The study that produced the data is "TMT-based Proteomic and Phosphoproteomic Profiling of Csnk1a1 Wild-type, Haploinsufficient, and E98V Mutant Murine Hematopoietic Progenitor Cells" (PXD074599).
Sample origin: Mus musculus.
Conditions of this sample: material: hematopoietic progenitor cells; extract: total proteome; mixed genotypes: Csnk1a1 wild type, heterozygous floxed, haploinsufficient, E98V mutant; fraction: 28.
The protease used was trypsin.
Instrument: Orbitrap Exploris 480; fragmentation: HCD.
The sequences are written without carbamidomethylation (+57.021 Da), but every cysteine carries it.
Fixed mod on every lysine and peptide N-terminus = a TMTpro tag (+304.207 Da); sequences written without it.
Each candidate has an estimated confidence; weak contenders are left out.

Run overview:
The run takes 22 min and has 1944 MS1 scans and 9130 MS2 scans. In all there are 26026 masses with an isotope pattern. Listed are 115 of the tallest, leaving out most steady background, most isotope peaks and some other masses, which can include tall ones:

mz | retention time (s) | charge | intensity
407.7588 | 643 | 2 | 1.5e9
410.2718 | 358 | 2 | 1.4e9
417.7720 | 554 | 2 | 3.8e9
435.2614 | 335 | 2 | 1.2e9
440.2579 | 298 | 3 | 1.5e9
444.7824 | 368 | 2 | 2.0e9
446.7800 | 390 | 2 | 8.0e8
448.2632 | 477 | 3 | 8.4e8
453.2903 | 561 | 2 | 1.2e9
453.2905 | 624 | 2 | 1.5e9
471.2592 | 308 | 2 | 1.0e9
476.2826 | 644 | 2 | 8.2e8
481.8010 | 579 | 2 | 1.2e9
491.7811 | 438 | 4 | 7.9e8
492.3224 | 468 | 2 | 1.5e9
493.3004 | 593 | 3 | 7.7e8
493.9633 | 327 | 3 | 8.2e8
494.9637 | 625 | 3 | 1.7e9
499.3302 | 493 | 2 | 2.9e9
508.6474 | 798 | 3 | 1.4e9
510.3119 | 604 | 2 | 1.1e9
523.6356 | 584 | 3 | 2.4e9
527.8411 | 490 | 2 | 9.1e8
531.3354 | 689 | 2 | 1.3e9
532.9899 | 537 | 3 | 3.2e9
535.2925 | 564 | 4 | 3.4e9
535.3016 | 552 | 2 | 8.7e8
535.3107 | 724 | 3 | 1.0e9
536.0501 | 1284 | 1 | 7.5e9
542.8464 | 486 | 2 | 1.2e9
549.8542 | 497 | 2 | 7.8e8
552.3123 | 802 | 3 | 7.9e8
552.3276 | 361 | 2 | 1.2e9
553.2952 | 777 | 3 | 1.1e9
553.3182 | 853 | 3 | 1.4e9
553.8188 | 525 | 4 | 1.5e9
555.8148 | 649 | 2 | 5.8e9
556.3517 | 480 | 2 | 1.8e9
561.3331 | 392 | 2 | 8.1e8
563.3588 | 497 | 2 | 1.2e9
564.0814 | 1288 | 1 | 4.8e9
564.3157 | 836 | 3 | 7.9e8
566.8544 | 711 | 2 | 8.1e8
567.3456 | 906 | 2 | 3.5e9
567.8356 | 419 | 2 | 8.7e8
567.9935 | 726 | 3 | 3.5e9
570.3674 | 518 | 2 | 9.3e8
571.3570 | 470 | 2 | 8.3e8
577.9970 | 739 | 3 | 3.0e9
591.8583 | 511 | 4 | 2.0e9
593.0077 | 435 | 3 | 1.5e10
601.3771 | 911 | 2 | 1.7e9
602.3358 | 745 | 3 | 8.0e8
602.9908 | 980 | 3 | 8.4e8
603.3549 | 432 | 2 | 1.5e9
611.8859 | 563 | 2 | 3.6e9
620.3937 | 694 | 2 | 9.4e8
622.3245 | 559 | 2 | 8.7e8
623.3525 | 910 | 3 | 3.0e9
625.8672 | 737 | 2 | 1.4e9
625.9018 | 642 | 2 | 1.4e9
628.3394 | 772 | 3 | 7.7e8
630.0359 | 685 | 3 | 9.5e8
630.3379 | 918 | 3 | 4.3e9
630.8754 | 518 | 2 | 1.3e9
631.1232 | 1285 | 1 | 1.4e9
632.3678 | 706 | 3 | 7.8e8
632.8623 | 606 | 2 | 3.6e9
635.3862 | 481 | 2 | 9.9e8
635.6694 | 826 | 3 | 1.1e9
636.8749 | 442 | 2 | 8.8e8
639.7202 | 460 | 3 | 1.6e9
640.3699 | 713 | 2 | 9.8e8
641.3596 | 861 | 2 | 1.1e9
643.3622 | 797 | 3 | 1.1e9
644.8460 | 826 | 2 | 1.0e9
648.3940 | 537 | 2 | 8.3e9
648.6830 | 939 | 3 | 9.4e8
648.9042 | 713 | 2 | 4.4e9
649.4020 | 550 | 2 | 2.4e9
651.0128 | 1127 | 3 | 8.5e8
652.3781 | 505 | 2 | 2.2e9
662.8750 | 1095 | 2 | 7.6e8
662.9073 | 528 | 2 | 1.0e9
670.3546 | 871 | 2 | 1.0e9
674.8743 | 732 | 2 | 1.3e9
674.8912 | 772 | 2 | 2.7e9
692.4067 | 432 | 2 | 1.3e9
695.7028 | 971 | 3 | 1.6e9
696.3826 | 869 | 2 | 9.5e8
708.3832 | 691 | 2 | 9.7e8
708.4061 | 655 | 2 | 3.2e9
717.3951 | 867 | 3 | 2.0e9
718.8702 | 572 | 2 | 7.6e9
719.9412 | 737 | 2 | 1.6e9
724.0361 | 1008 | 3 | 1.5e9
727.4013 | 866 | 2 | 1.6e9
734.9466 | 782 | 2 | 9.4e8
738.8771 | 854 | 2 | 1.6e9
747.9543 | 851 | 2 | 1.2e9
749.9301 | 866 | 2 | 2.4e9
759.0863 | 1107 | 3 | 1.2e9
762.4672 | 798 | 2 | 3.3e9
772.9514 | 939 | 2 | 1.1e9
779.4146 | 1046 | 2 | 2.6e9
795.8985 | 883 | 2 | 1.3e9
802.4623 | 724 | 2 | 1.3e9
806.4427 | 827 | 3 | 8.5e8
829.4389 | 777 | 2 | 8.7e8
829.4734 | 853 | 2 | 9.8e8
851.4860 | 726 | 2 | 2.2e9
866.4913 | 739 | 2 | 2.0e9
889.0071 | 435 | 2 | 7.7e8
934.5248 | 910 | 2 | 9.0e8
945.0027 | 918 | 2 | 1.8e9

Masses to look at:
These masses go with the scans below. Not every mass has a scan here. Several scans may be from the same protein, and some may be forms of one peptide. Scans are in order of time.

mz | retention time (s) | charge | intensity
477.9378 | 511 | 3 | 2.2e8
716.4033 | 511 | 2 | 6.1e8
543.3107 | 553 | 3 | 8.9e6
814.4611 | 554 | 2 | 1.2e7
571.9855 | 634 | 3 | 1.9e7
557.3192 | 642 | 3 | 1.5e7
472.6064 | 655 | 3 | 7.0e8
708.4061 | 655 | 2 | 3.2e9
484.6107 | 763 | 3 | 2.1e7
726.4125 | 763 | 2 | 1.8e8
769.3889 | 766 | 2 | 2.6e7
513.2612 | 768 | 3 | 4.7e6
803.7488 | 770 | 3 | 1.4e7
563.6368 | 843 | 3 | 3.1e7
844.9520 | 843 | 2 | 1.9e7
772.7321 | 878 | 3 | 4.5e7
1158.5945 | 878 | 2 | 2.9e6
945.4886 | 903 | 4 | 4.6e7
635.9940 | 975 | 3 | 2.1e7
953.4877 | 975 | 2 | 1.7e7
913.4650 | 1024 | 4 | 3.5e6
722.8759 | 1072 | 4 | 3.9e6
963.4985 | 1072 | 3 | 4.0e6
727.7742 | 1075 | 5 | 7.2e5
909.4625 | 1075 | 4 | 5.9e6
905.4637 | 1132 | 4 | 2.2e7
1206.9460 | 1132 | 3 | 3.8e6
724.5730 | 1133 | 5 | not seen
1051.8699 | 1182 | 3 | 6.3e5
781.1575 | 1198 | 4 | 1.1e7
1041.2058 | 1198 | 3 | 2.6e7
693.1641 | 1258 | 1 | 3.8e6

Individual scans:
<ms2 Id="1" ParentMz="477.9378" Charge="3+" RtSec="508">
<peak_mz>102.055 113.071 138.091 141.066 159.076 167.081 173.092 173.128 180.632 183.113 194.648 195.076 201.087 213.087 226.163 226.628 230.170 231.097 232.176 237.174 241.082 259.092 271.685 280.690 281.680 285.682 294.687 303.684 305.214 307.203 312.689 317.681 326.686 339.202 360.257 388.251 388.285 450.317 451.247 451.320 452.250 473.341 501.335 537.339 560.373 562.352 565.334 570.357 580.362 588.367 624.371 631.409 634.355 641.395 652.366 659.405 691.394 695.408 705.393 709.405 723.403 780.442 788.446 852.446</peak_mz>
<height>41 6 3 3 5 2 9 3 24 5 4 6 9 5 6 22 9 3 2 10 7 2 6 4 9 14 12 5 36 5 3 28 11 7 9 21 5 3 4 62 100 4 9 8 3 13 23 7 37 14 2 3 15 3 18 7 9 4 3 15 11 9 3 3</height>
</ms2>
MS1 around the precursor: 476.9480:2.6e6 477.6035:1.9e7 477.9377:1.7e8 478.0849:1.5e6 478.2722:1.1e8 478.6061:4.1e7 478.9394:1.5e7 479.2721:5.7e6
Matched peaks: y1 (451.320), y1++ (226.163), y2 (580.362), y3 (709.405), y4 (780.442), b1 (452.250), b2 (565.334), b3 (652.366), b4 (723.403), b5 (852.446), y2-H2O (562.352), y2-H2O++ (281.680), y3-H2O (691.394), b2-CH4SO (501.335), b3-CH4SO (588.367), b3-H2O (634.355), b4-CH4SO (659.405), b4-H2O (705.393), b5-CH4SO (788.446), a2 (537.339), a3 (624.371), a4 (695.408), SA-H2O internal (141.066), SA internal (159.076), AE-CO internal (173.092), AE internal (201.087), EE-CO internal (231.097), EE-H2O internal (241.082), EE internal (259.092), immonium E (102.055), tag ion (305.214)
Peptide call: M[+15.9949]LSAEEK [99%]
From: Hemoglobin fetal subunit beta (P02081, Bos taurus) (or a close relative), a common contaminant

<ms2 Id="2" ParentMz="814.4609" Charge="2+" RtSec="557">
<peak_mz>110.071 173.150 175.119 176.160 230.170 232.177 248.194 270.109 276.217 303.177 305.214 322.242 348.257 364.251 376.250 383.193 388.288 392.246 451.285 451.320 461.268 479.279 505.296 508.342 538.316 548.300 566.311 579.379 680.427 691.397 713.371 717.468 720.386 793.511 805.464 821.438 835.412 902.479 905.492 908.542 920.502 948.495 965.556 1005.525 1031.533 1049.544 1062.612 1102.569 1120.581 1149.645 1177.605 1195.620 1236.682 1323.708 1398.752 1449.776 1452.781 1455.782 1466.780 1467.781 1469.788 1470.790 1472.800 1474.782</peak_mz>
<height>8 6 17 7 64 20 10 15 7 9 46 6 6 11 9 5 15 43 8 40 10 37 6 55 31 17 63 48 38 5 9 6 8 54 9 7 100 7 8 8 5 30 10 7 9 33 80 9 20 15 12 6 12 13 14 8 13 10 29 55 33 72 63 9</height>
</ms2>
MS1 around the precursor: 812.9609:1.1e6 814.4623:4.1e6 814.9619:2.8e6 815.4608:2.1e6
Matched peaks: y1 (451.320), y2 (508.342), y3 (579.379), y4 (680.427), y5 (793.511), y6 (908.542), y7 (965.556), y8 (1062.612), y9 (1149.645), y10 (1236.682), b1 (392.246), b2 (479.279), b3 (566.311), b5 (720.386), b6 (835.412), b7 (948.495), b8 (1049.544), b9 (1120.581), b10 (1177.605), b2-H2O (461.268), b3-H2O (548.300), b8-H2O (1031.533), b9-H2O (1102.569), a1 (364.251), a2 (451.285), a3 (538.316), a7 (920.502), PGD internal (270.109), PGDL internal (383.193), tag ion (305.214)
Peptide call: SSSPGDLTAGK [99%]
From: Ras-related protein Rab-44 (Rab44, Q8CB87)

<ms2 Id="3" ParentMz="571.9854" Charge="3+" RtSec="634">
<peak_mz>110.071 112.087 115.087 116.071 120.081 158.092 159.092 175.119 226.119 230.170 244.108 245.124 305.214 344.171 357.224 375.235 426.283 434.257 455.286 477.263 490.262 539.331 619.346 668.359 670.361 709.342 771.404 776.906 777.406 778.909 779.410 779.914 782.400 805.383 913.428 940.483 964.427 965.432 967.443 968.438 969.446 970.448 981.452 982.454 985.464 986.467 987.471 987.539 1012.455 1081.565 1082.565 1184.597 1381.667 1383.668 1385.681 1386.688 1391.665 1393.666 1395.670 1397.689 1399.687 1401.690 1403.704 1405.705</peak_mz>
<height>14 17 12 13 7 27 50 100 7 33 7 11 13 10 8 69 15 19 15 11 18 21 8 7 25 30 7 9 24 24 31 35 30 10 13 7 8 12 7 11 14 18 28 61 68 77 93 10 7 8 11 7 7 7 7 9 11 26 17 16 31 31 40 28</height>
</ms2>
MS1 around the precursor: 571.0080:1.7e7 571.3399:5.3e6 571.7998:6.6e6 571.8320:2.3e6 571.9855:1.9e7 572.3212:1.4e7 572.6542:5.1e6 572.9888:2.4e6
Matched peaks: y1 (175.119), y3 (375.235), y4 (490.262), y6 (805.383), y7++ (619.346), b2 (477.263), b3++ (455.286), b6++ (670.361), y1-NH3 (158.092), y2-NH3 (245.124), y3-H2O (357.224), immonium R-NH3 (112.087), immonium W (159.092), tag ion (305.214)
Peptide call: GDKWEDLSR [99%]
From: Translation initiation factor eIF2B subunit gamma (Eif2b3, B1AUN2)

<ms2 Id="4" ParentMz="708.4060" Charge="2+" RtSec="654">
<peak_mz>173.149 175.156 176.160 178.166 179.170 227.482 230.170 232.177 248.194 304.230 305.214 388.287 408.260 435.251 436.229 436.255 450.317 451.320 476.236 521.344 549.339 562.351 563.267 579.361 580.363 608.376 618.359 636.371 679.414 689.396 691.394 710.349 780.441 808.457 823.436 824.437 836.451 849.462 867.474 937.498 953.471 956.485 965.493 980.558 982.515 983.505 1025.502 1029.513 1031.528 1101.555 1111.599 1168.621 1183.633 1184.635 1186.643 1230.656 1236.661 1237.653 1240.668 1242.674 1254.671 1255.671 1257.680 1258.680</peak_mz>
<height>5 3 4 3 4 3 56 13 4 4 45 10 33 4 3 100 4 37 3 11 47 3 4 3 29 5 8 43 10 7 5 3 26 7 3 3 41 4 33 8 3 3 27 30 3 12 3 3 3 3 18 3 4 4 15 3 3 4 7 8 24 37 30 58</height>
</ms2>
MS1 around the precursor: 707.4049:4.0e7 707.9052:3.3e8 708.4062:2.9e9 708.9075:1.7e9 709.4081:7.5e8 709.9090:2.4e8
Relative to scan 1, the neutral mass is about 15.99 Da lighter. Shared peaks include scan 1's y1, y2 and y4. Shifted by that mass: that scan's b1 to 436.255, b2 to 549.339, b3 to 636.371, b5 to 836.451.
Matched peaks: y1 (451.320), y2 (580.363), y4 (780.441), y5 (867.474), y6 (980.558), b1 (436.255), b2 (549.339), b3 (636.371), b5 (836.451), b6 (965.493), y2-H2O (562.351), y3-H2O (691.394), y5-H2O (849.462), b3-H2O (618.359), b4-H2O (689.396), a1 (408.260), a2 (521.344), a3 (608.376), a5 (808.457), a6 (937.498), tag ion (305.214)
Peptide call: MLSAEEK [95%]
From: Hemoglobin fetal subunit beta (P02081, Bos taurus) (or a close relative), a common contaminant

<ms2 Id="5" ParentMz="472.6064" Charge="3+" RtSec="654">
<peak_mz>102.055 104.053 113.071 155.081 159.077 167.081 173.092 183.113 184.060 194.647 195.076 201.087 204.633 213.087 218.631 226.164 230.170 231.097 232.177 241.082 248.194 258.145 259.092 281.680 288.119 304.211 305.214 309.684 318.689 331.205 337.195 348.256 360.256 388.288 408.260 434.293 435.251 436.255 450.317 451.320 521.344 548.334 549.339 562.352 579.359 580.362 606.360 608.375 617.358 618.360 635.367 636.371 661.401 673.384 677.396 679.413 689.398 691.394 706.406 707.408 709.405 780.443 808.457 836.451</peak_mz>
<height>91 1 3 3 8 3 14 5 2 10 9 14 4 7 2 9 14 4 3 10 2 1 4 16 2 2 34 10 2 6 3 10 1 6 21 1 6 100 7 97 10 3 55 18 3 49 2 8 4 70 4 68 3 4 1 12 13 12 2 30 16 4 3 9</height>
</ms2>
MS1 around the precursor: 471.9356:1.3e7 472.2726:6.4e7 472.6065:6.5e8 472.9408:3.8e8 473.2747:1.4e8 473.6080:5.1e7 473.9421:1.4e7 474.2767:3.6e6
Same neutral mass as scan 4, in a different charge state and at about the same time. The peaks in common include scan 4's b1, b2, b3, b5, y1, y2 and y4.
Matched peaks: y1 (451.320), y1++ (226.164), y2 (580.362), y3 (709.405), y4 (780.443), b1 (436.255), b2 (549.339), b3 (636.371), b4 (707.408), b5 (836.451), y1-NH3 (434.293), y2-H2O (562.352), y2-H2O++ (281.680), y3-H2O (691.394), b3-H2O (618.360), b4-H2O (689.398), a1 (408.260), a2 (521.344), a3 (608.375), a4 (679.413), a5 (808.457), SA internal (159.077), AE-CO internal (173.092), AE internal (201.087), EE-CO internal (231.097), EE-H2O internal (241.082), EE internal (259.092), SAE internal (288.119), immonium E (102.055), immonium M (104.053), tag ion (305.214)
Peptide call: MLSAEEK [99%]
From: Hemoglobin fetal subunit beta (P02081, Bos taurus) (or a close relative), a common contaminant

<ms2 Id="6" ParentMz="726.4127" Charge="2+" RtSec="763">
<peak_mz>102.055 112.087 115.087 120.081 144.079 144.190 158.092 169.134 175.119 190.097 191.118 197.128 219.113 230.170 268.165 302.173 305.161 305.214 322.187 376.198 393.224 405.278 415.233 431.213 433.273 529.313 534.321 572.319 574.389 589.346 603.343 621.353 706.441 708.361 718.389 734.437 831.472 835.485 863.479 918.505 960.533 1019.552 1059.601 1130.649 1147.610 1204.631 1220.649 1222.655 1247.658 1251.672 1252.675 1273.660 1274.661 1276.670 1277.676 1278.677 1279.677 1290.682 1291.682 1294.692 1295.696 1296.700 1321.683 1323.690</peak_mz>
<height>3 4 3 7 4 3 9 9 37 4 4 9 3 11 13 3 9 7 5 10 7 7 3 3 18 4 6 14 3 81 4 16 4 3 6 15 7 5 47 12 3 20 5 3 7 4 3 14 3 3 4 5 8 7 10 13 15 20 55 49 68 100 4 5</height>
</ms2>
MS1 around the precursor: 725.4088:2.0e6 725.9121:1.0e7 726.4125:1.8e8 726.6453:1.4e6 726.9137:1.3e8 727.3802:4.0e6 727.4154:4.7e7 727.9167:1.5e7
Matched peaks: y1 (175.119), y2 (322.187), y3 (393.224), y5 (589.346), y6 (718.389), y7 (831.472), y8 (918.505), y9 (1019.552), b1 (433.273), b2 (534.321), b3 (621.353), b4 (734.437), b5 (863.479), b6 (960.533), b7 (1059.601), y1-NH3 (158.092), y2-NH3 (305.161), y3-NH3 (376.198), y5-NH3 (572.319), b3-H2O (603.343), a1 (405.278), a4 (706.441), a5 (835.485), PV-CO internal (169.134), AF-CO internal (191.118), PV internal (197.128), AF internal (219.113), PVA internal (268.165), TSL internal (302.173), PVAF internal (415.233), TSLE internal (431.213), immonium E (102.055), immonium R-NH3 (112.087), immonium F (120.081), tag ion (305.214)
Peptide call: QTSLEPVAFR [99%]
From: Coronin-7 (Coro7, Q9D2V7)

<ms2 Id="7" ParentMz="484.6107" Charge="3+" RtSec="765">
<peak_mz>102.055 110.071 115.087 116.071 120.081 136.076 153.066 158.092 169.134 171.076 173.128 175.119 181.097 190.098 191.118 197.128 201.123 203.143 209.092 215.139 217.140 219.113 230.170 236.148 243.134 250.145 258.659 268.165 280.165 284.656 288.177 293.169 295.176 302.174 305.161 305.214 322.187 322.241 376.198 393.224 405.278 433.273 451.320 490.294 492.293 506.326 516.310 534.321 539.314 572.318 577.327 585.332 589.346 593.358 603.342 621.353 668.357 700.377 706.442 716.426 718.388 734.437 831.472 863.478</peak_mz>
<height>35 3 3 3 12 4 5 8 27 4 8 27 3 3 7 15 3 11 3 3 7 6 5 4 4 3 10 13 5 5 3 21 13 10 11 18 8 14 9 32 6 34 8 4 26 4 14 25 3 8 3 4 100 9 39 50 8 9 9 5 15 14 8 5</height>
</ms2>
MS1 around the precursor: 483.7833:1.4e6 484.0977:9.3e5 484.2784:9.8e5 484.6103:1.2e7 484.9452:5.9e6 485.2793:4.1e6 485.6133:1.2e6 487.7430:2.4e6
Same neutral mass as scan 6, at another charge and at about the same time. Shared peaks include scan 6's b4, b5, y1, y2, y3, y5, y6 and y7.
Matched peaks: y1 (175.119), y2 (322.187), y3 (393.224), y4 (492.293), y5 (589.346), y5++ (295.176), y6 (718.388), y7 (831.472), b1 (433.273), b2 (534.321), b3 (621.353), b4 (734.437), b5 (863.478), y1-NH3 (158.092), y2-NH3 (305.161), y3-NH3 (376.198), y5-NH3 (572.318), y6-H2O (700.377), b2-H2O (516.310), b3-H2O (603.342), b4-H2O (716.426), a1 (405.278), a2 (506.326), a3 (593.358), a4 (706.442), PV-CO internal (169.134), SL-CO internal (173.128), AF-CO internal (191.118), PV internal (197.128), SL internal (201.123), LE-CO internal (215.139), AF internal (219.113), LE internal (243.134), PVA internal (268.165), immonium E (102.055), immonium F (120.081), tag ion (305.214)
Peptide call: QTSLEPVAFR [99%]
From: Coronin-7 (Coro7, Q9D2V7)

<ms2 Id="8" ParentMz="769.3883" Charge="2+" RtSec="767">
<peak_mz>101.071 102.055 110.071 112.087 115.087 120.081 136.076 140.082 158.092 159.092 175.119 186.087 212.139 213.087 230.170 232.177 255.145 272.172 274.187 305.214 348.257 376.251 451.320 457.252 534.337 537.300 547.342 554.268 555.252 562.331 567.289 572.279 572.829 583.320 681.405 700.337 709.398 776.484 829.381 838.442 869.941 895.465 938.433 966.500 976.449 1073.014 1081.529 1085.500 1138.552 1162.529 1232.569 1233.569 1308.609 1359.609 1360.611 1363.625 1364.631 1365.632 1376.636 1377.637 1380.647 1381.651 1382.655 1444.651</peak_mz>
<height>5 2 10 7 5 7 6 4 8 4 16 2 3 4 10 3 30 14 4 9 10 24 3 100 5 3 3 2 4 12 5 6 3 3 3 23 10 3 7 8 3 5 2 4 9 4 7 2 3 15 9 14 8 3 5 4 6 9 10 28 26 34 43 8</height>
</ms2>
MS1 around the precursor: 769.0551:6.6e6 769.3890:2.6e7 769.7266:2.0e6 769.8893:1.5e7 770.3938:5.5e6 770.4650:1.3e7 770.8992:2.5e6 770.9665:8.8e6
Matched peaks: y1 (175.119), y2 (272.172), y4 (457.252), y5 (572.279), y7 (700.337), y8 (829.381), y9 (976.449), y10 (1162.529), b1 (376.251), b2 (562.331), b3 (709.398), b4 (838.442), b5 (895.465), b6 (966.500), b7 (1081.529), b8 (1138.552), y1-NH3 (158.092), y2-NH3 (255.145), y5-NH3 (555.252), a1 (348.257), a2 (534.337), a3 (681.405), GQ internal (186.087), immonium Q (101.071), immonium E (102.055), immonium R-NH3 (112.087), immonium F (120.081), immonium W (159.092), tag ion (305.214)
Peptide call: AWFEGAN[+0.9840]GQPR [99%]
From: Coronin-7 (Coro7, Q9D2V7)

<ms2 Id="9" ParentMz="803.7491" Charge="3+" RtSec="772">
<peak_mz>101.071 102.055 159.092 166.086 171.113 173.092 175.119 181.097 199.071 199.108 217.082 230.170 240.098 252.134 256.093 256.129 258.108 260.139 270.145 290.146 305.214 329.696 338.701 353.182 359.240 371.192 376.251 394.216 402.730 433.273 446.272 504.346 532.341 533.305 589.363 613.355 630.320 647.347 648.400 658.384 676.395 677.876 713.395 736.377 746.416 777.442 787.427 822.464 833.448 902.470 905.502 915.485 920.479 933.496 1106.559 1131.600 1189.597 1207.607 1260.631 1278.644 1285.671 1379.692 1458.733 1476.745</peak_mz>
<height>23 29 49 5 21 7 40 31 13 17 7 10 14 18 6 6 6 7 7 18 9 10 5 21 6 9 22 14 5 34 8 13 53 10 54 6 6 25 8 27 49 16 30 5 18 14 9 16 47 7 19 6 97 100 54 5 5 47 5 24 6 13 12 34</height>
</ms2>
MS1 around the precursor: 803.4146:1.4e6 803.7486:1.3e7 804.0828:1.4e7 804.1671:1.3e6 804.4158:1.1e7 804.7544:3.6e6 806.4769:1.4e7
Matched peaks: y1 (175.119), y3 (359.240), y4 (446.272), y5 (533.305), y6 (647.347), y7 (746.416), y8 (833.448), y9 (920.479), y10 (1106.559), y11 (1207.607), y12 (1278.644), y13 (1379.692), y14 (1476.745), b1 (376.251), b2 (433.273), b3 (532.341), b4 (589.363), b5 (676.395), b7 (933.496), b9 (1131.600), y6-NH3 (630.320), y9-H2O (902.470), y11-H2O (1189.597), y12-H2O (1260.631), y14-H2O (1458.733), b5-H2O (658.384), b6-H2O (787.427), b7-H2O (915.485), b11-H2O (1285.671), a3 (504.346), a5 (648.400), a7 (905.502), PT-CO internal (171.113), TA internal (173.092), PT-H2O internal (181.097), SE-H2O internal (199.071), PT internal (199.108), SE internal (217.082), EQ-H2O internal (240.098), PTA-H2O internal (252.134), EQ internal (258.108), PTA internal (270.145), PTAT internal (371.192), immonium Q (101.071), immonium E (102.055), immonium W (159.092), tag ion (305.214)
Peptide call: AGVGSEQPTATWSSVNSSALR [99%]
From: B-cell differentiation antigen CD72 (Cd72, P21855)

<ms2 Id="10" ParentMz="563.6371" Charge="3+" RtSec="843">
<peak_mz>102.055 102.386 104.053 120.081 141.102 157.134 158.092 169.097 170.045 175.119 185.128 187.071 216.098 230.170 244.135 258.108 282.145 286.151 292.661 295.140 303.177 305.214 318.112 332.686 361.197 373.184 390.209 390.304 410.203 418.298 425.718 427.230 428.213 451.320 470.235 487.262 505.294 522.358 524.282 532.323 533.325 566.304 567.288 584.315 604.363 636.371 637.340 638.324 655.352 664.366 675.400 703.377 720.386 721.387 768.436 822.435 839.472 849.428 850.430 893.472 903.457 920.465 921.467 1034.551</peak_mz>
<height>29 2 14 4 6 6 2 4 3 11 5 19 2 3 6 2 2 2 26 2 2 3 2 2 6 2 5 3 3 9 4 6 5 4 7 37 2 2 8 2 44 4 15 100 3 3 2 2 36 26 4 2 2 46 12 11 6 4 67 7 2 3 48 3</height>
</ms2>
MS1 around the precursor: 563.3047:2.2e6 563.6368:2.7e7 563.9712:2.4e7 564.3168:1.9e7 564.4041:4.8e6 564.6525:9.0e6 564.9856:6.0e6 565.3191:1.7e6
Matched peaks: y1 (175.119), y2 (303.177), y3 (390.209), y4 (487.262), y4++ (244.135), y5 (584.315), y5++ (292.661), y6 (655.352), y7 (768.436), y8 (839.472), b1 (418.298), b2 (533.325), b3 (664.366), b4 (721.387), b5 (850.430), b6 (921.467), b7 (1034.551), y1-NH3 (158.092), y2-NH3 (286.151), y3-NH3 (373.184), y4-NH3 (470.235), y5-H2O (566.304), y5-NH3 (567.288), y6-H2O (637.340), y6-NH3 (638.324), b4-H2O (703.377), b6-H2O (903.457), a1 (390.304), a3 (636.371), a5 (822.435), a6 (893.472), AP-CO internal (141.102), AL-CO internal (157.134), AP internal (169.097), AL internal (185.128), GE internal (187.071), SQ internal (216.098), GEA internal (258.108), PPS internal (282.145), MGE internal (318.112), PPSQ internal (410.203), immonium E (102.055), immonium M (104.053), tag ion (305.214)
Peptide call: LDMGEALAPPSQR [99%]
From: Proline-, glutamic acid- and leucine-rich protein 1 (Pelp1, Q9DBD5)

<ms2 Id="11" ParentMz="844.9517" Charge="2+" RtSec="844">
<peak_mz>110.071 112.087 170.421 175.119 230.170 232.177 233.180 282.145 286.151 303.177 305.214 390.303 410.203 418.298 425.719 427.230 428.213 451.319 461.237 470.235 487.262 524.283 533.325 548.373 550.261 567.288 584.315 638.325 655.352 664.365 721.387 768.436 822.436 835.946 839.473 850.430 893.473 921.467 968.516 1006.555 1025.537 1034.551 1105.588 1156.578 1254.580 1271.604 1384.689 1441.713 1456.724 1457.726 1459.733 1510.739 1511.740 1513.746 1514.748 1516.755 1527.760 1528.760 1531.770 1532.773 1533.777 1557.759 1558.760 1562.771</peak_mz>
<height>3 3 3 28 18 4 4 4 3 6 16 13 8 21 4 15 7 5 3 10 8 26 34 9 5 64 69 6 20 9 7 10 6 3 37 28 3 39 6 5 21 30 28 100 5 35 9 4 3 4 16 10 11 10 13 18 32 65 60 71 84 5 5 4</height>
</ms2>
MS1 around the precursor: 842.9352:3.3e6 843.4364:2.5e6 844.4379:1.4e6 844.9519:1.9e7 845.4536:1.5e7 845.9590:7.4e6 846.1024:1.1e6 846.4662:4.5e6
Same neutral mass as scan 10, at another charge and at about the same time. The peaks in common include that scan's b7, y1, y2, y4, y5, y6, y7 and y8.
Matched peaks: y1 (175.119), y2 (303.177), y4 (487.262), y5 (584.315), y6 (655.352), y7 (768.436), y8 (839.473), y9 (968.516), y10 (1025.537), y11 (1156.578), y12 (1271.604), b1 (418.298), b2 (533.325), b3 (664.365), b4 (721.387), b5 (850.430), b6 (921.467), b7 (1034.551), b8 (1105.588), y2-NH3 (286.151), y4-NH3 (470.235), y5-NH3 (567.288), y6-NH3 (638.325), y12-NH3 (1254.580), a1 (390.303), a5 (822.436), a6 (893.473), a7 (1006.555), precursor-H2O++ (835.946), PPS internal (282.145), PPSQ internal (410.203), immonium R-NH3 (112.087), tag ion (305.214)
Peptide call: LDMGEALAPPSQR [99%]
From: Proline-, glutamic acid- and leucine-rich protein 1 (Pelp1, Q9DBD5)

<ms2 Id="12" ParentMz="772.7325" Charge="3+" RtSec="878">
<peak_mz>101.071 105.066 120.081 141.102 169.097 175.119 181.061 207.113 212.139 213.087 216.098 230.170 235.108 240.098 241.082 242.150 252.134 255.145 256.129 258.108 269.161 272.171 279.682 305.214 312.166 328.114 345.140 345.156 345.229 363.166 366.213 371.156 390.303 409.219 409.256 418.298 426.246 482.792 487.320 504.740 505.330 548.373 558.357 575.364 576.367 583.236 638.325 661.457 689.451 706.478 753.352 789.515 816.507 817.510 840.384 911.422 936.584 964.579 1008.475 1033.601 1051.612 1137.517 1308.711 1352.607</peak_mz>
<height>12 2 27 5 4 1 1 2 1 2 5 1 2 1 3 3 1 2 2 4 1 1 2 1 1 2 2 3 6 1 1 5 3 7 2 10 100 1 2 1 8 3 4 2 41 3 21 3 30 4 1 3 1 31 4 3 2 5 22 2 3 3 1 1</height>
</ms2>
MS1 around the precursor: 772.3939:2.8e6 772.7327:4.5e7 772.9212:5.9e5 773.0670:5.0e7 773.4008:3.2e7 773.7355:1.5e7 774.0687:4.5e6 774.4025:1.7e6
Matched peaks: y1 (175.119), y2 (272.171), y4 (426.246), y6 (638.325), y7 (753.352), y8 (840.384), y9 (911.422), y10 (1008.475), y10++ (504.740), y11 (1137.517), y13 (1352.607), b1 (418.298), b2 (505.330), b3 (576.367), b4 (689.451), b5 (817.510), b6 (964.579), b7 (1051.612), b9 (1308.711), y2-NH3 (255.145), y3-NH3 (312.166), y4-NH3 (409.219), b2-H2O (487.320), b3-H2O (558.357), b7-H2O (1033.601), a1 (390.303), a3 (548.373), a4 (661.457), a5 (789.515), a6 (936.584), PA-CO internal (141.102), PA internal (169.097), FS-CO internal (207.113), DP internal (213.087), SQ internal (216.098), FS internal (235.108), QE-H2O internal (240.098), LQ internal (242.150), PGP internal (252.134), PAS internal (256.129), QE internal (258.108), DPD internal (328.114), SQE internal (345.140), QFS-H2O internal (345.156), QFS internal (363.166), PASD internal (371.156), PASDPD internal (583.236), immonium Q (101.071), immonium F (120.081), tag ion (305.214)
Peptide call: ISALQFSQEPASDPDPGPR [99%]
From: Ras-related protein Rab-44 (Rab44, Q8CB87)

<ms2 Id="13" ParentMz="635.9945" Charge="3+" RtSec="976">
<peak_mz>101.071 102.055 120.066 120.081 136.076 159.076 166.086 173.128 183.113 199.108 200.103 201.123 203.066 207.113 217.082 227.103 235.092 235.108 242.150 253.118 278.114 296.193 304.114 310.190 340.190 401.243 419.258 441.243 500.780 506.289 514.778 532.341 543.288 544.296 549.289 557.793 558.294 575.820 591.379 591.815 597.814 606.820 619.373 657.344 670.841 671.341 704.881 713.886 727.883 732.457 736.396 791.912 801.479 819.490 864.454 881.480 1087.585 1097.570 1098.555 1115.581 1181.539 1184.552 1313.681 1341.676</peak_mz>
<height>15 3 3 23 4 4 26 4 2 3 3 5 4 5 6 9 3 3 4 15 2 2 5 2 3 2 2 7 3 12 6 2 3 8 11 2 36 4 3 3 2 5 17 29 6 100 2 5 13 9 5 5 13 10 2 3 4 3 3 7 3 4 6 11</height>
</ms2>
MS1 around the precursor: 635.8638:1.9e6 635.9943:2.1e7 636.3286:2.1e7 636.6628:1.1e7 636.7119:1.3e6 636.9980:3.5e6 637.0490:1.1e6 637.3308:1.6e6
Matched peaks: y1 (166.086), y2 (253.118), b5 (881.480), b5++ (441.243), b6++ (514.778), b7 (1115.581), b7++ (558.294), b8++ (606.820), b9 (1341.676), b9++ (671.341), b10++ (727.883), b11++ (791.912), y2-H2O (235.108), b5-NH3 (864.454), b7-H2O (1097.570), b7-NH3 (1098.555), b7-H2O++ (549.289), b8-H2O++ (597.814), a7 (1087.585), a9 (1313.681), AS internal (159.076), PE-CO internal (199.108), QA internal (200.103), SE internal (217.082), PE internal (227.103), LQ internal (242.150), immonium Q (101.071), immonium E (102.055), immonium F (120.081)
Peptide call: RFGSEFSPELQASF [99%]
From: Hemoglobin fetal subunit beta (P02081, Bos taurus) (or a close relative), a common contaminant

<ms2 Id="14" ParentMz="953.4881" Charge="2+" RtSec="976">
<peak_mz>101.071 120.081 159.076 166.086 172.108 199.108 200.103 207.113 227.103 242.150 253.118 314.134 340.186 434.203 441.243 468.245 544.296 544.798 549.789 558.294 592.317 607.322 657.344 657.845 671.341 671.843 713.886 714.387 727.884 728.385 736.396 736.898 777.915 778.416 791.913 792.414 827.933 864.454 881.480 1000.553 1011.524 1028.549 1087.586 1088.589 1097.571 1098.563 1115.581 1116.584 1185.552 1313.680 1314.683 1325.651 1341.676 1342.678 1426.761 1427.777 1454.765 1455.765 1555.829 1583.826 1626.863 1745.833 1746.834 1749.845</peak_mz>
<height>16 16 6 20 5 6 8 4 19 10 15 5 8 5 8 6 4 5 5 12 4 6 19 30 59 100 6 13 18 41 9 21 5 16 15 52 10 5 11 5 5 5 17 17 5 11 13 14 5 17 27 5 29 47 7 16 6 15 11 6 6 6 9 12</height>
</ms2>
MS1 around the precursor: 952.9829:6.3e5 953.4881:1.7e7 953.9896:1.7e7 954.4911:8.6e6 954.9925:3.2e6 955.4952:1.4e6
The same neutral mass as scan 13, in a different charge state and at about the same time. Shared peaks include scan 13's b7, b7++, b9, b9++, b10++, b11++, y1 and y2.
Matched peaks: y1 (166.086), y2 (253.118), b5 (881.480), b6 (1028.549), b7 (1115.581), b7++ (558.294), b9 (1341.676), b9++ (671.341), b10 (1454.765), b10++ (727.884), b11++ (791.913), y4-H2O (434.203), b5-NH3 (864.454), b6-NH3 (1011.524), b7-H2O (1097.571), b7-NH3 (1098.563), a6 (1000.553), a7 (1087.586), a9 (1313.680), a10 (1426.761), SPE internal (314.134), PEL internal (340.186), PELQ internal (468.245), immonium Q (101.071), immonium F (120.081), a7 13C (1088.589), b7 13C (1116.584), a9 13C (1314.683), b9 13C (1342.678)
Peptide call: RFGSEFSPELQASF [99%]
From: Hemoglobin fetal subunit beta (P02081, Bos taurus) (or a close relative), a common contaminant

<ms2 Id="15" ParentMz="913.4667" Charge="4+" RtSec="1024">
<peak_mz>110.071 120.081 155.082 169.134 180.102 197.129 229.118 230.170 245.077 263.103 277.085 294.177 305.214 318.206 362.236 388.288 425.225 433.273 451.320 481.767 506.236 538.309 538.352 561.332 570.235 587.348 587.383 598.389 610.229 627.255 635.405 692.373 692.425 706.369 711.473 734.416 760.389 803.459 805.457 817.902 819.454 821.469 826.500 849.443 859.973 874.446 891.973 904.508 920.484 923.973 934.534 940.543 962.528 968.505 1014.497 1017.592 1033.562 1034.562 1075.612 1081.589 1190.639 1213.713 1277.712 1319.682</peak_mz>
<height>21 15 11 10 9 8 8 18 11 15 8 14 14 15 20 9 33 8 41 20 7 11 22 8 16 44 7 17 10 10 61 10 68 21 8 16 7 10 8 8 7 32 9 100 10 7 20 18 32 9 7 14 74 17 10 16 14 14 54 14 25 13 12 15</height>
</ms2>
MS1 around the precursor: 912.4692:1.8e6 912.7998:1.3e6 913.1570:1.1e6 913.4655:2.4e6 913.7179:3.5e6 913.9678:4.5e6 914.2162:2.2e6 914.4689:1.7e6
Matched peaks: y1 (451.320), y2 (538.352), y3 (635.405), y3++ (318.206), y4 (692.425), y5 (821.469), y6 (968.505), y7 (1081.589), y9 (1277.712), y14++ (923.973), b1 (362.236), b3 (587.348), b4 (734.416), b5 (849.443), b6 (962.528), b7 (1075.612), b8 (1190.639), b9 (1319.682), y5-H2O (803.459), y6-CH4SO (904.508), y7-CH4SO (1017.592), y9-CH4SO (1213.713), y14-CH4SO++ (891.973), a6 (934.534), GP internal (155.082), PV-CO internal (169.134), PV internal (197.129), DL internal (229.118), DE internal (245.077), FD internal (263.103), M[+15.9949]E internal (277.085), PPM[+15.9949]NN internal (570.235), immonium F (120.081), tag ion (305.214)
Peptide call: GPQFDLIDESNNIGPPM[+15.9949]NNPVLM[+15.9949]EGPSK [98%]
From: Serglycin (Srgn, P13609)

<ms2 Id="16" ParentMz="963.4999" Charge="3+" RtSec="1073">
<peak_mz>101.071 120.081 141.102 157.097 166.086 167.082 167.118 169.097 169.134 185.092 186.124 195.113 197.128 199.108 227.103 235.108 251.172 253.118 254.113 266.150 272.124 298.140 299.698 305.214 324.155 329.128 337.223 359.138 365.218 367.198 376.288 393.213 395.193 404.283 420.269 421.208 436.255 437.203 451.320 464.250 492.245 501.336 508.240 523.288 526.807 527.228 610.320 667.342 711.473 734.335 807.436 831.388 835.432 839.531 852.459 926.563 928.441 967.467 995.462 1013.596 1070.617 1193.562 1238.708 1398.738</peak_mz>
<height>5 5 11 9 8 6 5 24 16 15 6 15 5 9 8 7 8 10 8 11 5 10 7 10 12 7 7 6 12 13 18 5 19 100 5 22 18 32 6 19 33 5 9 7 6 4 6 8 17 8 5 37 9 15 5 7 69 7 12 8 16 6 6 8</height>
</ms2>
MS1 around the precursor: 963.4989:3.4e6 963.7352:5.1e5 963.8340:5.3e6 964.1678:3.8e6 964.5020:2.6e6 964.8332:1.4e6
Matched peaks: y1 (166.086), y2 (253.118), y4 (437.203), y5 (508.240), y7 (734.335), y8 (831.388), y9 (928.441), b1 (404.283), b2 (501.336), b4 (711.473), b5 (839.531), b6 (926.563), b7 (1013.596), b8 (1070.617), b10 (1238.708), b11 (1398.738), y2-H2O (235.108), a1 (376.288), PA-CO internal (141.102), PS-CO internal (157.097), PS-H2O internal (167.082), PP-CO internal (167.118), PA internal (169.097), PV-CO internal (169.134), PS internal (185.092), PP internal (195.113), PV internal (197.128), PT internal (199.108), PE internal (227.103), PSS-H2O internal (254.113), PAP internal (266.150), PSS internal (272.124), PEA internal (298.140), PPE internal (324.155), PAC internal (329.128), CPT internal (359.138), PAPV internal (365.218), PTPA internal (367.198), PPEA internal (395.193), PPPE internal (421.208), PPLQ internal (436.255), PTPAP internal (464.250), PPPEA internal (492.245), PPLQS internal (523.288), PACPT internal (527.228), PPLQSS internal (610.320), immonium Q (101.071), immonium F (120.081), tag ion (305.214)
Peptide call: VPPLQSSGPACPTPAPVPPPEAPSSF [99%]
From: Proline-, glutamic acid- and leucine-rich protein 1 (Pelp1, Q9DBD5)

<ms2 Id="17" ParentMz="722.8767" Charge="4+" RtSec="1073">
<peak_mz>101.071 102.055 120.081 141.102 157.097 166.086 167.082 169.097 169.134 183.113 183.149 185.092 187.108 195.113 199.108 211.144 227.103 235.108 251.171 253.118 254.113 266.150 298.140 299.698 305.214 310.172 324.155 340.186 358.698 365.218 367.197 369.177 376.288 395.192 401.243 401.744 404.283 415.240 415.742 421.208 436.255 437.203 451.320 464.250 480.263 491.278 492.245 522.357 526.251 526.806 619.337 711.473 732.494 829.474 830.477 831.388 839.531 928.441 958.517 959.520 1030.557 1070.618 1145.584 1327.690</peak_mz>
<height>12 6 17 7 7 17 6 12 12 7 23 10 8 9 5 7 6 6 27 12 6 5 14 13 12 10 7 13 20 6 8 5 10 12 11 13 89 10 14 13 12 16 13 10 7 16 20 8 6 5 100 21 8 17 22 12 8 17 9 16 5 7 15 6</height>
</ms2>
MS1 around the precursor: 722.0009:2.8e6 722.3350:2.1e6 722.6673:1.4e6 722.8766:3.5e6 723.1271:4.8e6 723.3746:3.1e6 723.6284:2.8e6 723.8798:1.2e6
The same neutral mass as scan 16, in a different charge state and at about the same time. The peaks in common include scan 16's b4, b5, b8, y1, y2, y4, y8 and y9.
Matched peaks: y1 (166.086), y2 (253.118), y4 (437.203), y8 (831.388), y9 (928.441), b1 (404.283), b4 (711.473), b5 (839.531), b8 (1070.618), y2-H2O (235.108), a1 (376.288), PAP internal (266.150), PEA internal (298.140), PPE internal (324.155), PAPV internal (365.218), PTPA internal (367.197), PPEA internal (395.192), PPPE internal (421.208), PPLQ internal (436.255), PTPAP internal (464.250), PPPEA internal (492.245), immonium Q (101.071), immonium E (102.055), immonium F (120.081), tag ion (305.214)
Peptide call: VPPLQSSGPACPTPAPVPPPEAPSSF [90%]
From: Proline-, glutamic acid- and leucine-rich protein 1 (Pelp1, Q9DBD5)

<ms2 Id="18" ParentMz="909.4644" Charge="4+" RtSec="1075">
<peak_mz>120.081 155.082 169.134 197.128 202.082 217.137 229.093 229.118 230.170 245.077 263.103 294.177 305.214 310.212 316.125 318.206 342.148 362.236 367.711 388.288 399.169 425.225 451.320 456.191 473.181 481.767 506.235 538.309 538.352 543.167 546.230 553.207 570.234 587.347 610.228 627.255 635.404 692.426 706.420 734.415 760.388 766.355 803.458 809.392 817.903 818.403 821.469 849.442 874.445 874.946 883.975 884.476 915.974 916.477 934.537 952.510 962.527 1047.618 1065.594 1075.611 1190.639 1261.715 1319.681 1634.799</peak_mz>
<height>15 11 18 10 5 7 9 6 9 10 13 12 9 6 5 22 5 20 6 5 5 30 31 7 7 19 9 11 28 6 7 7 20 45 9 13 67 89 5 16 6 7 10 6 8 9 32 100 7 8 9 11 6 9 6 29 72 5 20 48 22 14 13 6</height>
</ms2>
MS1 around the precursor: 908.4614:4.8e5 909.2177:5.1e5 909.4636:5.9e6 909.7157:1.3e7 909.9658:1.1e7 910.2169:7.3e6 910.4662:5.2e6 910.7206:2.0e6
Compared with scan 15, this peptide measures about 16.01 Da lighter. The peaks in common include that scan's b8, b9, y1, y2, y3, y3++, y4 and y5. Shifted by that mass, divided by the ion's charge: that scan's y6 to 952.510, y7 to 1065.594, y9 to 1261.715, y14++ to 915.974.
Matched peaks: y1 (451.320), y2 (538.352), y3 (635.404), y3++ (318.206), y4 (692.426), y5 (821.469), y6 (952.510), y7 (1065.594), y9 (1261.715), y14++ (915.974), b1 (362.236), b3 (587.347), b4 (734.415), b5 (849.442), b6 (962.527), b7 (1075.611), b8 (1190.639), b9 (1319.681), b12 (1634.799), y5-H2O (803.458), y14-CH4SO++ (883.975), a4 (706.420), a6 (934.537), a7 (1047.618), GP internal (155.082), PV-CO internal (169.134), PV internal (197.128), SN internal (202.082), NN internal (229.093), DL internal (229.118), DE internal (245.077), FD internal (263.103), PVL internal (310.212), SNN internal (316.125), PPM[+15.9949] internal (342.148), GPPM[+15.9949] internal (399.169), PPM[+15.9949]N internal (456.191), PM[+15.9949]NN internal (473.181), PPM[+15.9949]NN internal (570.234), immonium F (120.081), tag ion (305.214), y14-CH4SO++ 13C (884.476), y14++ 13C (916.477)
Peptide call: GPQFDLIDESNNIGPPM[+15.9949]NNPVLMEGPSK [98%]
From: Serglycin (Srgn, P13609)

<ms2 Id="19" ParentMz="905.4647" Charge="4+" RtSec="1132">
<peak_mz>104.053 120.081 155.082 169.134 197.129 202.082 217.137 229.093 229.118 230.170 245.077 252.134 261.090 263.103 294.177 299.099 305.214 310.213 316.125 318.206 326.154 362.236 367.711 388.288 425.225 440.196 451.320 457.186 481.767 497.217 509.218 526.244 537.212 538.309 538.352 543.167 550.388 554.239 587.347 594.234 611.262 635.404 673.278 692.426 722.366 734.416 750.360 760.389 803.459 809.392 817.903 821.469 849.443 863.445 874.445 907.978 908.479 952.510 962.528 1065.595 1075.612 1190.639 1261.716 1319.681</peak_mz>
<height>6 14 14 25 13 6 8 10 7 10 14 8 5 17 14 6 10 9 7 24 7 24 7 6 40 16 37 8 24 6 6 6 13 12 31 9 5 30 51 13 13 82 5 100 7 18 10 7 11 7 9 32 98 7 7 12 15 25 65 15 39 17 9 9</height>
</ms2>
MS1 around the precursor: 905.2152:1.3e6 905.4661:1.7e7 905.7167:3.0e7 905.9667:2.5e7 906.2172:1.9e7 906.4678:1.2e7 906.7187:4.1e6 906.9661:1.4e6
Relative to scan 18, this peptide measures about 16.00 Da lighter. Shared peaks include scan 18's y2, y3, y3++, y4, y5, y6, y7 and y9. Moved by the same mass, divided by the ion's charge: that scan's y14++ to 907.978.
Matched peaks: y1 (451.320), y2 (538.352), y3 (635.404), y3++ (318.206), y4 (692.426), y5 (821.469), y6 (952.510), y7 (1065.595), y9 (1261.716), y14++ (907.978), b1 (362.236), b3 (587.347), b4 (734.416), b5 (849.443), b6 (962.528), b7 (1075.612), b8 (1190.639), b9 (1319.681), y5-H2O (803.459), GP internal (155.082), PV-CO internal (169.134), PV internal (197.129), SN internal (202.082), NN internal (229.093), DL internal (229.118), DE internal (245.077), GPP internal (252.134), ME internal (261.090), FD internal (263.103), PVL internal (310.213), SNN internal (316.125), PPM internal (326.154), PPMN internal (440.196), PMNN internal (457.186), PPMNN internal (554.239), immonium M (104.053), immonium F (120.081), tag ion (305.214), y14++ 13C (908.479)
Peptide call: GPQFDLIDESNNIGPPMNNPVLMEGPSK [99%]
From: Serglycin (Srgn, P13609)

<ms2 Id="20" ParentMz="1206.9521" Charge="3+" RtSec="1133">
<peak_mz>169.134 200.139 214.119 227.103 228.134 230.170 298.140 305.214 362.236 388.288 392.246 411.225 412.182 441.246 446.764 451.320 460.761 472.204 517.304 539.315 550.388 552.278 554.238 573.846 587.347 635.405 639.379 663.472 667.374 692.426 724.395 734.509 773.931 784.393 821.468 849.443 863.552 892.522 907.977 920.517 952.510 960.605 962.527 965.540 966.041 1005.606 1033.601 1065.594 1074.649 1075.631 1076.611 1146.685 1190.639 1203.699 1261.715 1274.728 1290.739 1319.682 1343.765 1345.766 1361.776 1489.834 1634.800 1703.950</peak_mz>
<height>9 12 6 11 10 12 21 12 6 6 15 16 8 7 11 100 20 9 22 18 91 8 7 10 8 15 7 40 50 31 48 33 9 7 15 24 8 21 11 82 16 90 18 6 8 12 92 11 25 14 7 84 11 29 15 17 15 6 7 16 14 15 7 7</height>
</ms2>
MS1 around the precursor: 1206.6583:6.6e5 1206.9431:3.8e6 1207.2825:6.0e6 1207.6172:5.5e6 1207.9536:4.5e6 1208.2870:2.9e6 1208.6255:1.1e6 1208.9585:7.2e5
The same neutral mass as scan 19, at another charge and at about the same time. Shared peaks include that scan's y1, y3, y4, y5, y6, y7, y9 and y14++.
Matched peaks: y1 (451.320), y3 (635.405), y4 (692.426), y5 (821.468), y6 (952.510), y7 (1065.594), y9 (1261.715), y14++ (907.977), b1 (362.236), b3 (587.347), b5 (849.443), b6 (962.527), b8 (1190.639), b9 (1319.682), b12 (1634.800), PPMNN internal (554.238), tag ion (305.214)
Peptide call: GPQFDLIDESNNIGPPMNNPVLMEGPSK [99%]
From: Serglycin (Srgn, P13609)

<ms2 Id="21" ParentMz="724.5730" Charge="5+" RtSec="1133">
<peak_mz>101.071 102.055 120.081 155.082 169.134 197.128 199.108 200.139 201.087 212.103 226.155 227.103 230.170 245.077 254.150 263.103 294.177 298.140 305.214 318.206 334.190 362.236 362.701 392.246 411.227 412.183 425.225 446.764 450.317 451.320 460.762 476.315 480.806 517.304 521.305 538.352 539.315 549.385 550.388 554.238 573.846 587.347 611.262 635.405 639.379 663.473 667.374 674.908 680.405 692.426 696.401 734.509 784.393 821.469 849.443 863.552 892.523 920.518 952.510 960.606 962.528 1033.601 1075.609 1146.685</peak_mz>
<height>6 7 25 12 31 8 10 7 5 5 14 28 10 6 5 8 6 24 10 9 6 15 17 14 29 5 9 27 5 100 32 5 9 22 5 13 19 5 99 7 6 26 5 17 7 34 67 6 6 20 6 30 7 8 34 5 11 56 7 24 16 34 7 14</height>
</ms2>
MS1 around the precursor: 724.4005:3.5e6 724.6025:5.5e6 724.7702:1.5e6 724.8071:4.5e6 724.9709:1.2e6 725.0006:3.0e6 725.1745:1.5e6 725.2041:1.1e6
The same neutral mass as scan 19, in a different charge state and at about the same time. The peaks in common include that scan's b7, y1, y2, y3, y3++, y4, y5 and y6.
Matched peaks: y1 (451.320), y2 (538.352), y3 (635.405), y3++ (318.206), y4 (692.426), y5 (821.469), y6 (952.510), b1 (362.236), b3 (587.347), b5 (849.443), b6 (962.528), b7 (1075.609), PPMNN internal (554.238), immonium Q (101.071), immonium E (102.055), immonium F (120.081), tag ion (305.214)
Peptide call: GPQFDLIDESNNIGPPMNNPVLMEGPSK [90%]
From: Serglycin (Srgn, P13609)

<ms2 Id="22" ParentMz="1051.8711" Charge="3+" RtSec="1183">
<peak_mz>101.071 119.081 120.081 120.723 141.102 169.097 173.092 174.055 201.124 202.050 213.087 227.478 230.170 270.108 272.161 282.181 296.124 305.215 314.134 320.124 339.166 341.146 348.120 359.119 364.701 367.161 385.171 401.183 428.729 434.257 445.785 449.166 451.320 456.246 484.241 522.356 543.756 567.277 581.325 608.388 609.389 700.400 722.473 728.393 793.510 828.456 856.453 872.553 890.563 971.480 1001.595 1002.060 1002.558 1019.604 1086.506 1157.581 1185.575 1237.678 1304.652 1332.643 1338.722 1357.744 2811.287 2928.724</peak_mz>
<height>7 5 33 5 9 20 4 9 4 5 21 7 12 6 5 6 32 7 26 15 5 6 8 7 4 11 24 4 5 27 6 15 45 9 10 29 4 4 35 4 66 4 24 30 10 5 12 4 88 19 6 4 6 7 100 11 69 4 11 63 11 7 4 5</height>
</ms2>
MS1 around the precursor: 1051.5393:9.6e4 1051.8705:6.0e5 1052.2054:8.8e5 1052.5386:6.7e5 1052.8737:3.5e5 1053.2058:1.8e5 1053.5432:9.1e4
Matched peaks: y1 (451.320), y2 (522.356), y3 (609.389), y4 (722.473), y5 (793.510), y6 (890.563), y6++ (445.785), y7 (1019.604), y8 (1237.678), y9 (1338.722), b1 (434.257), b2 (581.325), b3 (728.393), b4 (856.453), b5 (971.480), b6 (1086.506), b7 (1185.575), b8 (1332.643), y6-H2O (872.553), y7-H2O (1001.595), a3 (700.400), a4 (828.456), a7 (1157.581), a8 (1304.652), PA-CO internal (141.102), PA internal (169.097), TA internal (173.092), VT internal (201.124), PD internal (213.087), TAV internal (272.161), PAL internal (282.181), PDT-H2O internal (296.124), PDT internal (314.134), TW[+31.9898] internal (320.124), W[+31.9898]E internal (348.120), QDD internal (359.119), PDTA internal (385.171), TW[+31.9898]E internal (449.166), PDTAV internal (484.241), immonium Q (101.071), immonium F (120.081), tag ion (305.215)
Peptide call: EFFQDDVFPDTAVTW[+31.9898]EPALSAK [90%]
From: Coronin-7 (Coro7, Q9D2V7)

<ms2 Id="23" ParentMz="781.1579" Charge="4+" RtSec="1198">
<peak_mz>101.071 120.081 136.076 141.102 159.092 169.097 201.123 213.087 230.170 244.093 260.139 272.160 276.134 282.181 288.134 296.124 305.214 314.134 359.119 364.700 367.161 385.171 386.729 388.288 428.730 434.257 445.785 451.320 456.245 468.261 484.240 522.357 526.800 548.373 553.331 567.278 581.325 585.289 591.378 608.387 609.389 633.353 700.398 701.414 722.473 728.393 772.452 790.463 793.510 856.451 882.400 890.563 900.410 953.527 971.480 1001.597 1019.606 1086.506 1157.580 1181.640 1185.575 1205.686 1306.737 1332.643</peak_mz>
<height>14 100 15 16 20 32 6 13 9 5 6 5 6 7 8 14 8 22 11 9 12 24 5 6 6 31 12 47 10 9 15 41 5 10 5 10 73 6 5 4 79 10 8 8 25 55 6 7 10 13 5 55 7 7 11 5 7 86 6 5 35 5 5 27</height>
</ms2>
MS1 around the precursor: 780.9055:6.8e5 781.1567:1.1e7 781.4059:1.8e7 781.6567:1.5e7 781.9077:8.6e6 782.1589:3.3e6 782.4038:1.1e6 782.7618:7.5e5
Relative to scan 22, the neutral mass is about 31.99 Da lighter. The peaks in common include that scan's y1, y2, y3, y4, y5, y6, y6++ and y7. Shifted by that mass: that scan's y8 to 1205.686, y9 to 1306.737.
Matched peaks: y1 (451.320), y2 (522.357), y3 (609.389), y4 (722.473), y5 (793.510), y6 (890.563), y6++ (445.785), y7 (1019.606), y8 (1205.686), y9 (1306.737), b1 (434.257), b2 (581.325), b3 (728.393), b4 (856.451), b5 (971.480), b6 (1086.506), b7 (1185.575), b8 (1332.643), y3-H2O (591.378), y7-H2O (1001.597), a2 (553.331), a3 (700.398), a7 (1157.580), PA-CO internal (141.102), PA internal (169.097), VT internal (201.123), PD internal (213.087), QD internal (244.093), TW-CO internal (260.139), TAV internal (272.160), FQ internal (276.134), PAL internal (282.181), TW internal (288.134), PDT-H2O internal (296.124), PDT internal (314.134), QDD internal (359.119), PDTA internal (385.171), PDTAV internal (484.240), PDTAVT internal (585.289), immonium Q (101.071), immonium F (120.081), immonium W (159.092), tag ion (305.214)
Peptide call: EFFQDDVFPDTAVTWEPALSAK [99%]
From: Coronin-7 (Coro7, Q9D2V7)

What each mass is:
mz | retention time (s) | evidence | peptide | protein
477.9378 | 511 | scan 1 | M[+15.9949]LSAEEK | Hemoglobin fetal subunit beta (P02081) of Bos taurus (or a close relative), a contaminant
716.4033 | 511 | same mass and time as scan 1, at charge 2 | M[+15.9949]LSAEEK | Hemoglobin fetal subunit beta (P02081) of Bos taurus (or a close relative), a contaminant
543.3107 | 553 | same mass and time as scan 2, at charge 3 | SSSPGDLTAGK | Rab44
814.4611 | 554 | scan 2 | SSSPGDLTAGK | Rab44
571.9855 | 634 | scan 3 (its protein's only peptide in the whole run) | GDKWEDLSR | Eif2b3 (rests on one peptide)
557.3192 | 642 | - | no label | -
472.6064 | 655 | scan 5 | MLSAEEK | Hemoglobin fetal subunit beta (P02081) of Bos taurus (or a close relative), a contaminant
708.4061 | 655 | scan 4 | MLSAEEK | Hemoglobin fetal subunit beta (P02081) of Bos taurus (or a close relative), a contaminant
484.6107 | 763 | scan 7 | QTSLEPVAFR | Coro7
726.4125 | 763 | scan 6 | QTSLEPVAFR | Coro7
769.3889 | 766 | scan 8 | AWFEGAN[+0.9840]GQPR | Coro7
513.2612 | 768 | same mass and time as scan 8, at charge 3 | AWFEGAN[+0.9840]GQPR | Coro7
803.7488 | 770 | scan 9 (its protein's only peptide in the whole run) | AGVGSEQPTATWSSVNSSALR | Cd72 (rests on one peptide)
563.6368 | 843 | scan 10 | LDMGEALAPPSQR | Pelp1
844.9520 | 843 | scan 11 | LDMGEALAPPSQR | Pelp1
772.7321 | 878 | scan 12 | ISALQFSQEPASDPDPGPR | Rab44
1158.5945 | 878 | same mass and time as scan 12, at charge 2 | ISALQFSQEPASDPDPGPR | Rab44
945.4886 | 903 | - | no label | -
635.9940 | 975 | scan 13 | RFGSEFSPELQASF | Hemoglobin fetal subunit beta (P02081) of Bos taurus (or a close relative), a contaminant
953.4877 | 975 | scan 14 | RFGSEFSPELQASF | Hemoglobin fetal subunit beta (P02081) of Bos taurus (or a close relative), a contaminant
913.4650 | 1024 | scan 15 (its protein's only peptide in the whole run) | GPQFDLIDESNNIGPPM[+15.9949]NNPVLM[+15.9949]EGPSK | Srgn (rests on one peptide)
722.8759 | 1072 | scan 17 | VPPLQSSGPACPTPAPVPPPEAPSSF | Pelp1
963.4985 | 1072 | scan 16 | VPPLQSSGPACPTPAPVPPPEAPSSF | Pelp1
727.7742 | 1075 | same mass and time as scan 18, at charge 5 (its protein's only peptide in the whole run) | GPQFDLIDESNNIGPPM[+15.9949]NNPVLMEGPSK | Srgn (rests on one peptide)
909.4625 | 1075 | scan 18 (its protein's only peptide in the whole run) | GPQFDLIDESNNIGPPM[+15.9949]NNPVLMEGPSK | Srgn (rests on one peptide)
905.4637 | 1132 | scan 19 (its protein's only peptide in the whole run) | GPQFDLIDESNNIGPPMNNPVLMEGPSK | Srgn (rests on one peptide)
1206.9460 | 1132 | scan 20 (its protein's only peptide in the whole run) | GPQFDLIDESNNIGPPMNNPVLMEGPSK | Srgn (rests on one peptide)
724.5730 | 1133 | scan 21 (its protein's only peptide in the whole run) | GPQFDLIDESNNIGPPMNNPVLMEGPSK | Srgn (rests on one peptide)
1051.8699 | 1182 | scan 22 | EFFQDDVFPDTAVTW[+31.9898]EPALSAK | Coro7
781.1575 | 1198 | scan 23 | EFFQDDVFPDTAVTWEPALSAK | Coro7
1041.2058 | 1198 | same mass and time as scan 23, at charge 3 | EFFQDDVFPDTAVTWEPALSAK | Coro7
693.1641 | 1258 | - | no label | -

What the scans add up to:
- Scans 1, 4, 5, 13 and 14: 2 peptides of Hemoglobin fetal subunit beta (P02081, Bos taurus), a common contaminant. These scans cover residues 1-7 and 116-129 of its 145 residues.
- Scans 2 and 12: 2 peptides of Ras-related protein Rab-44 (Rab44, Q8CB87). These scans cover residues 416-434 and 767-777 of its 973 residues.
- Scans 6, 7, 8, 22 and 23: 3 peptides of Coronin-7 (Coro7, Q9D2V7). These scans cover residues 802-811 and 818-850 of its 922 residues.
- Scans 10, 11, 16 and 17: 2 peptides of Proline-, glutamic acid- and leucine-rich protein 1 (Pelp1, Q9DBD5). These scans cover residues 500-512 and 636-661 of its 1123 residues.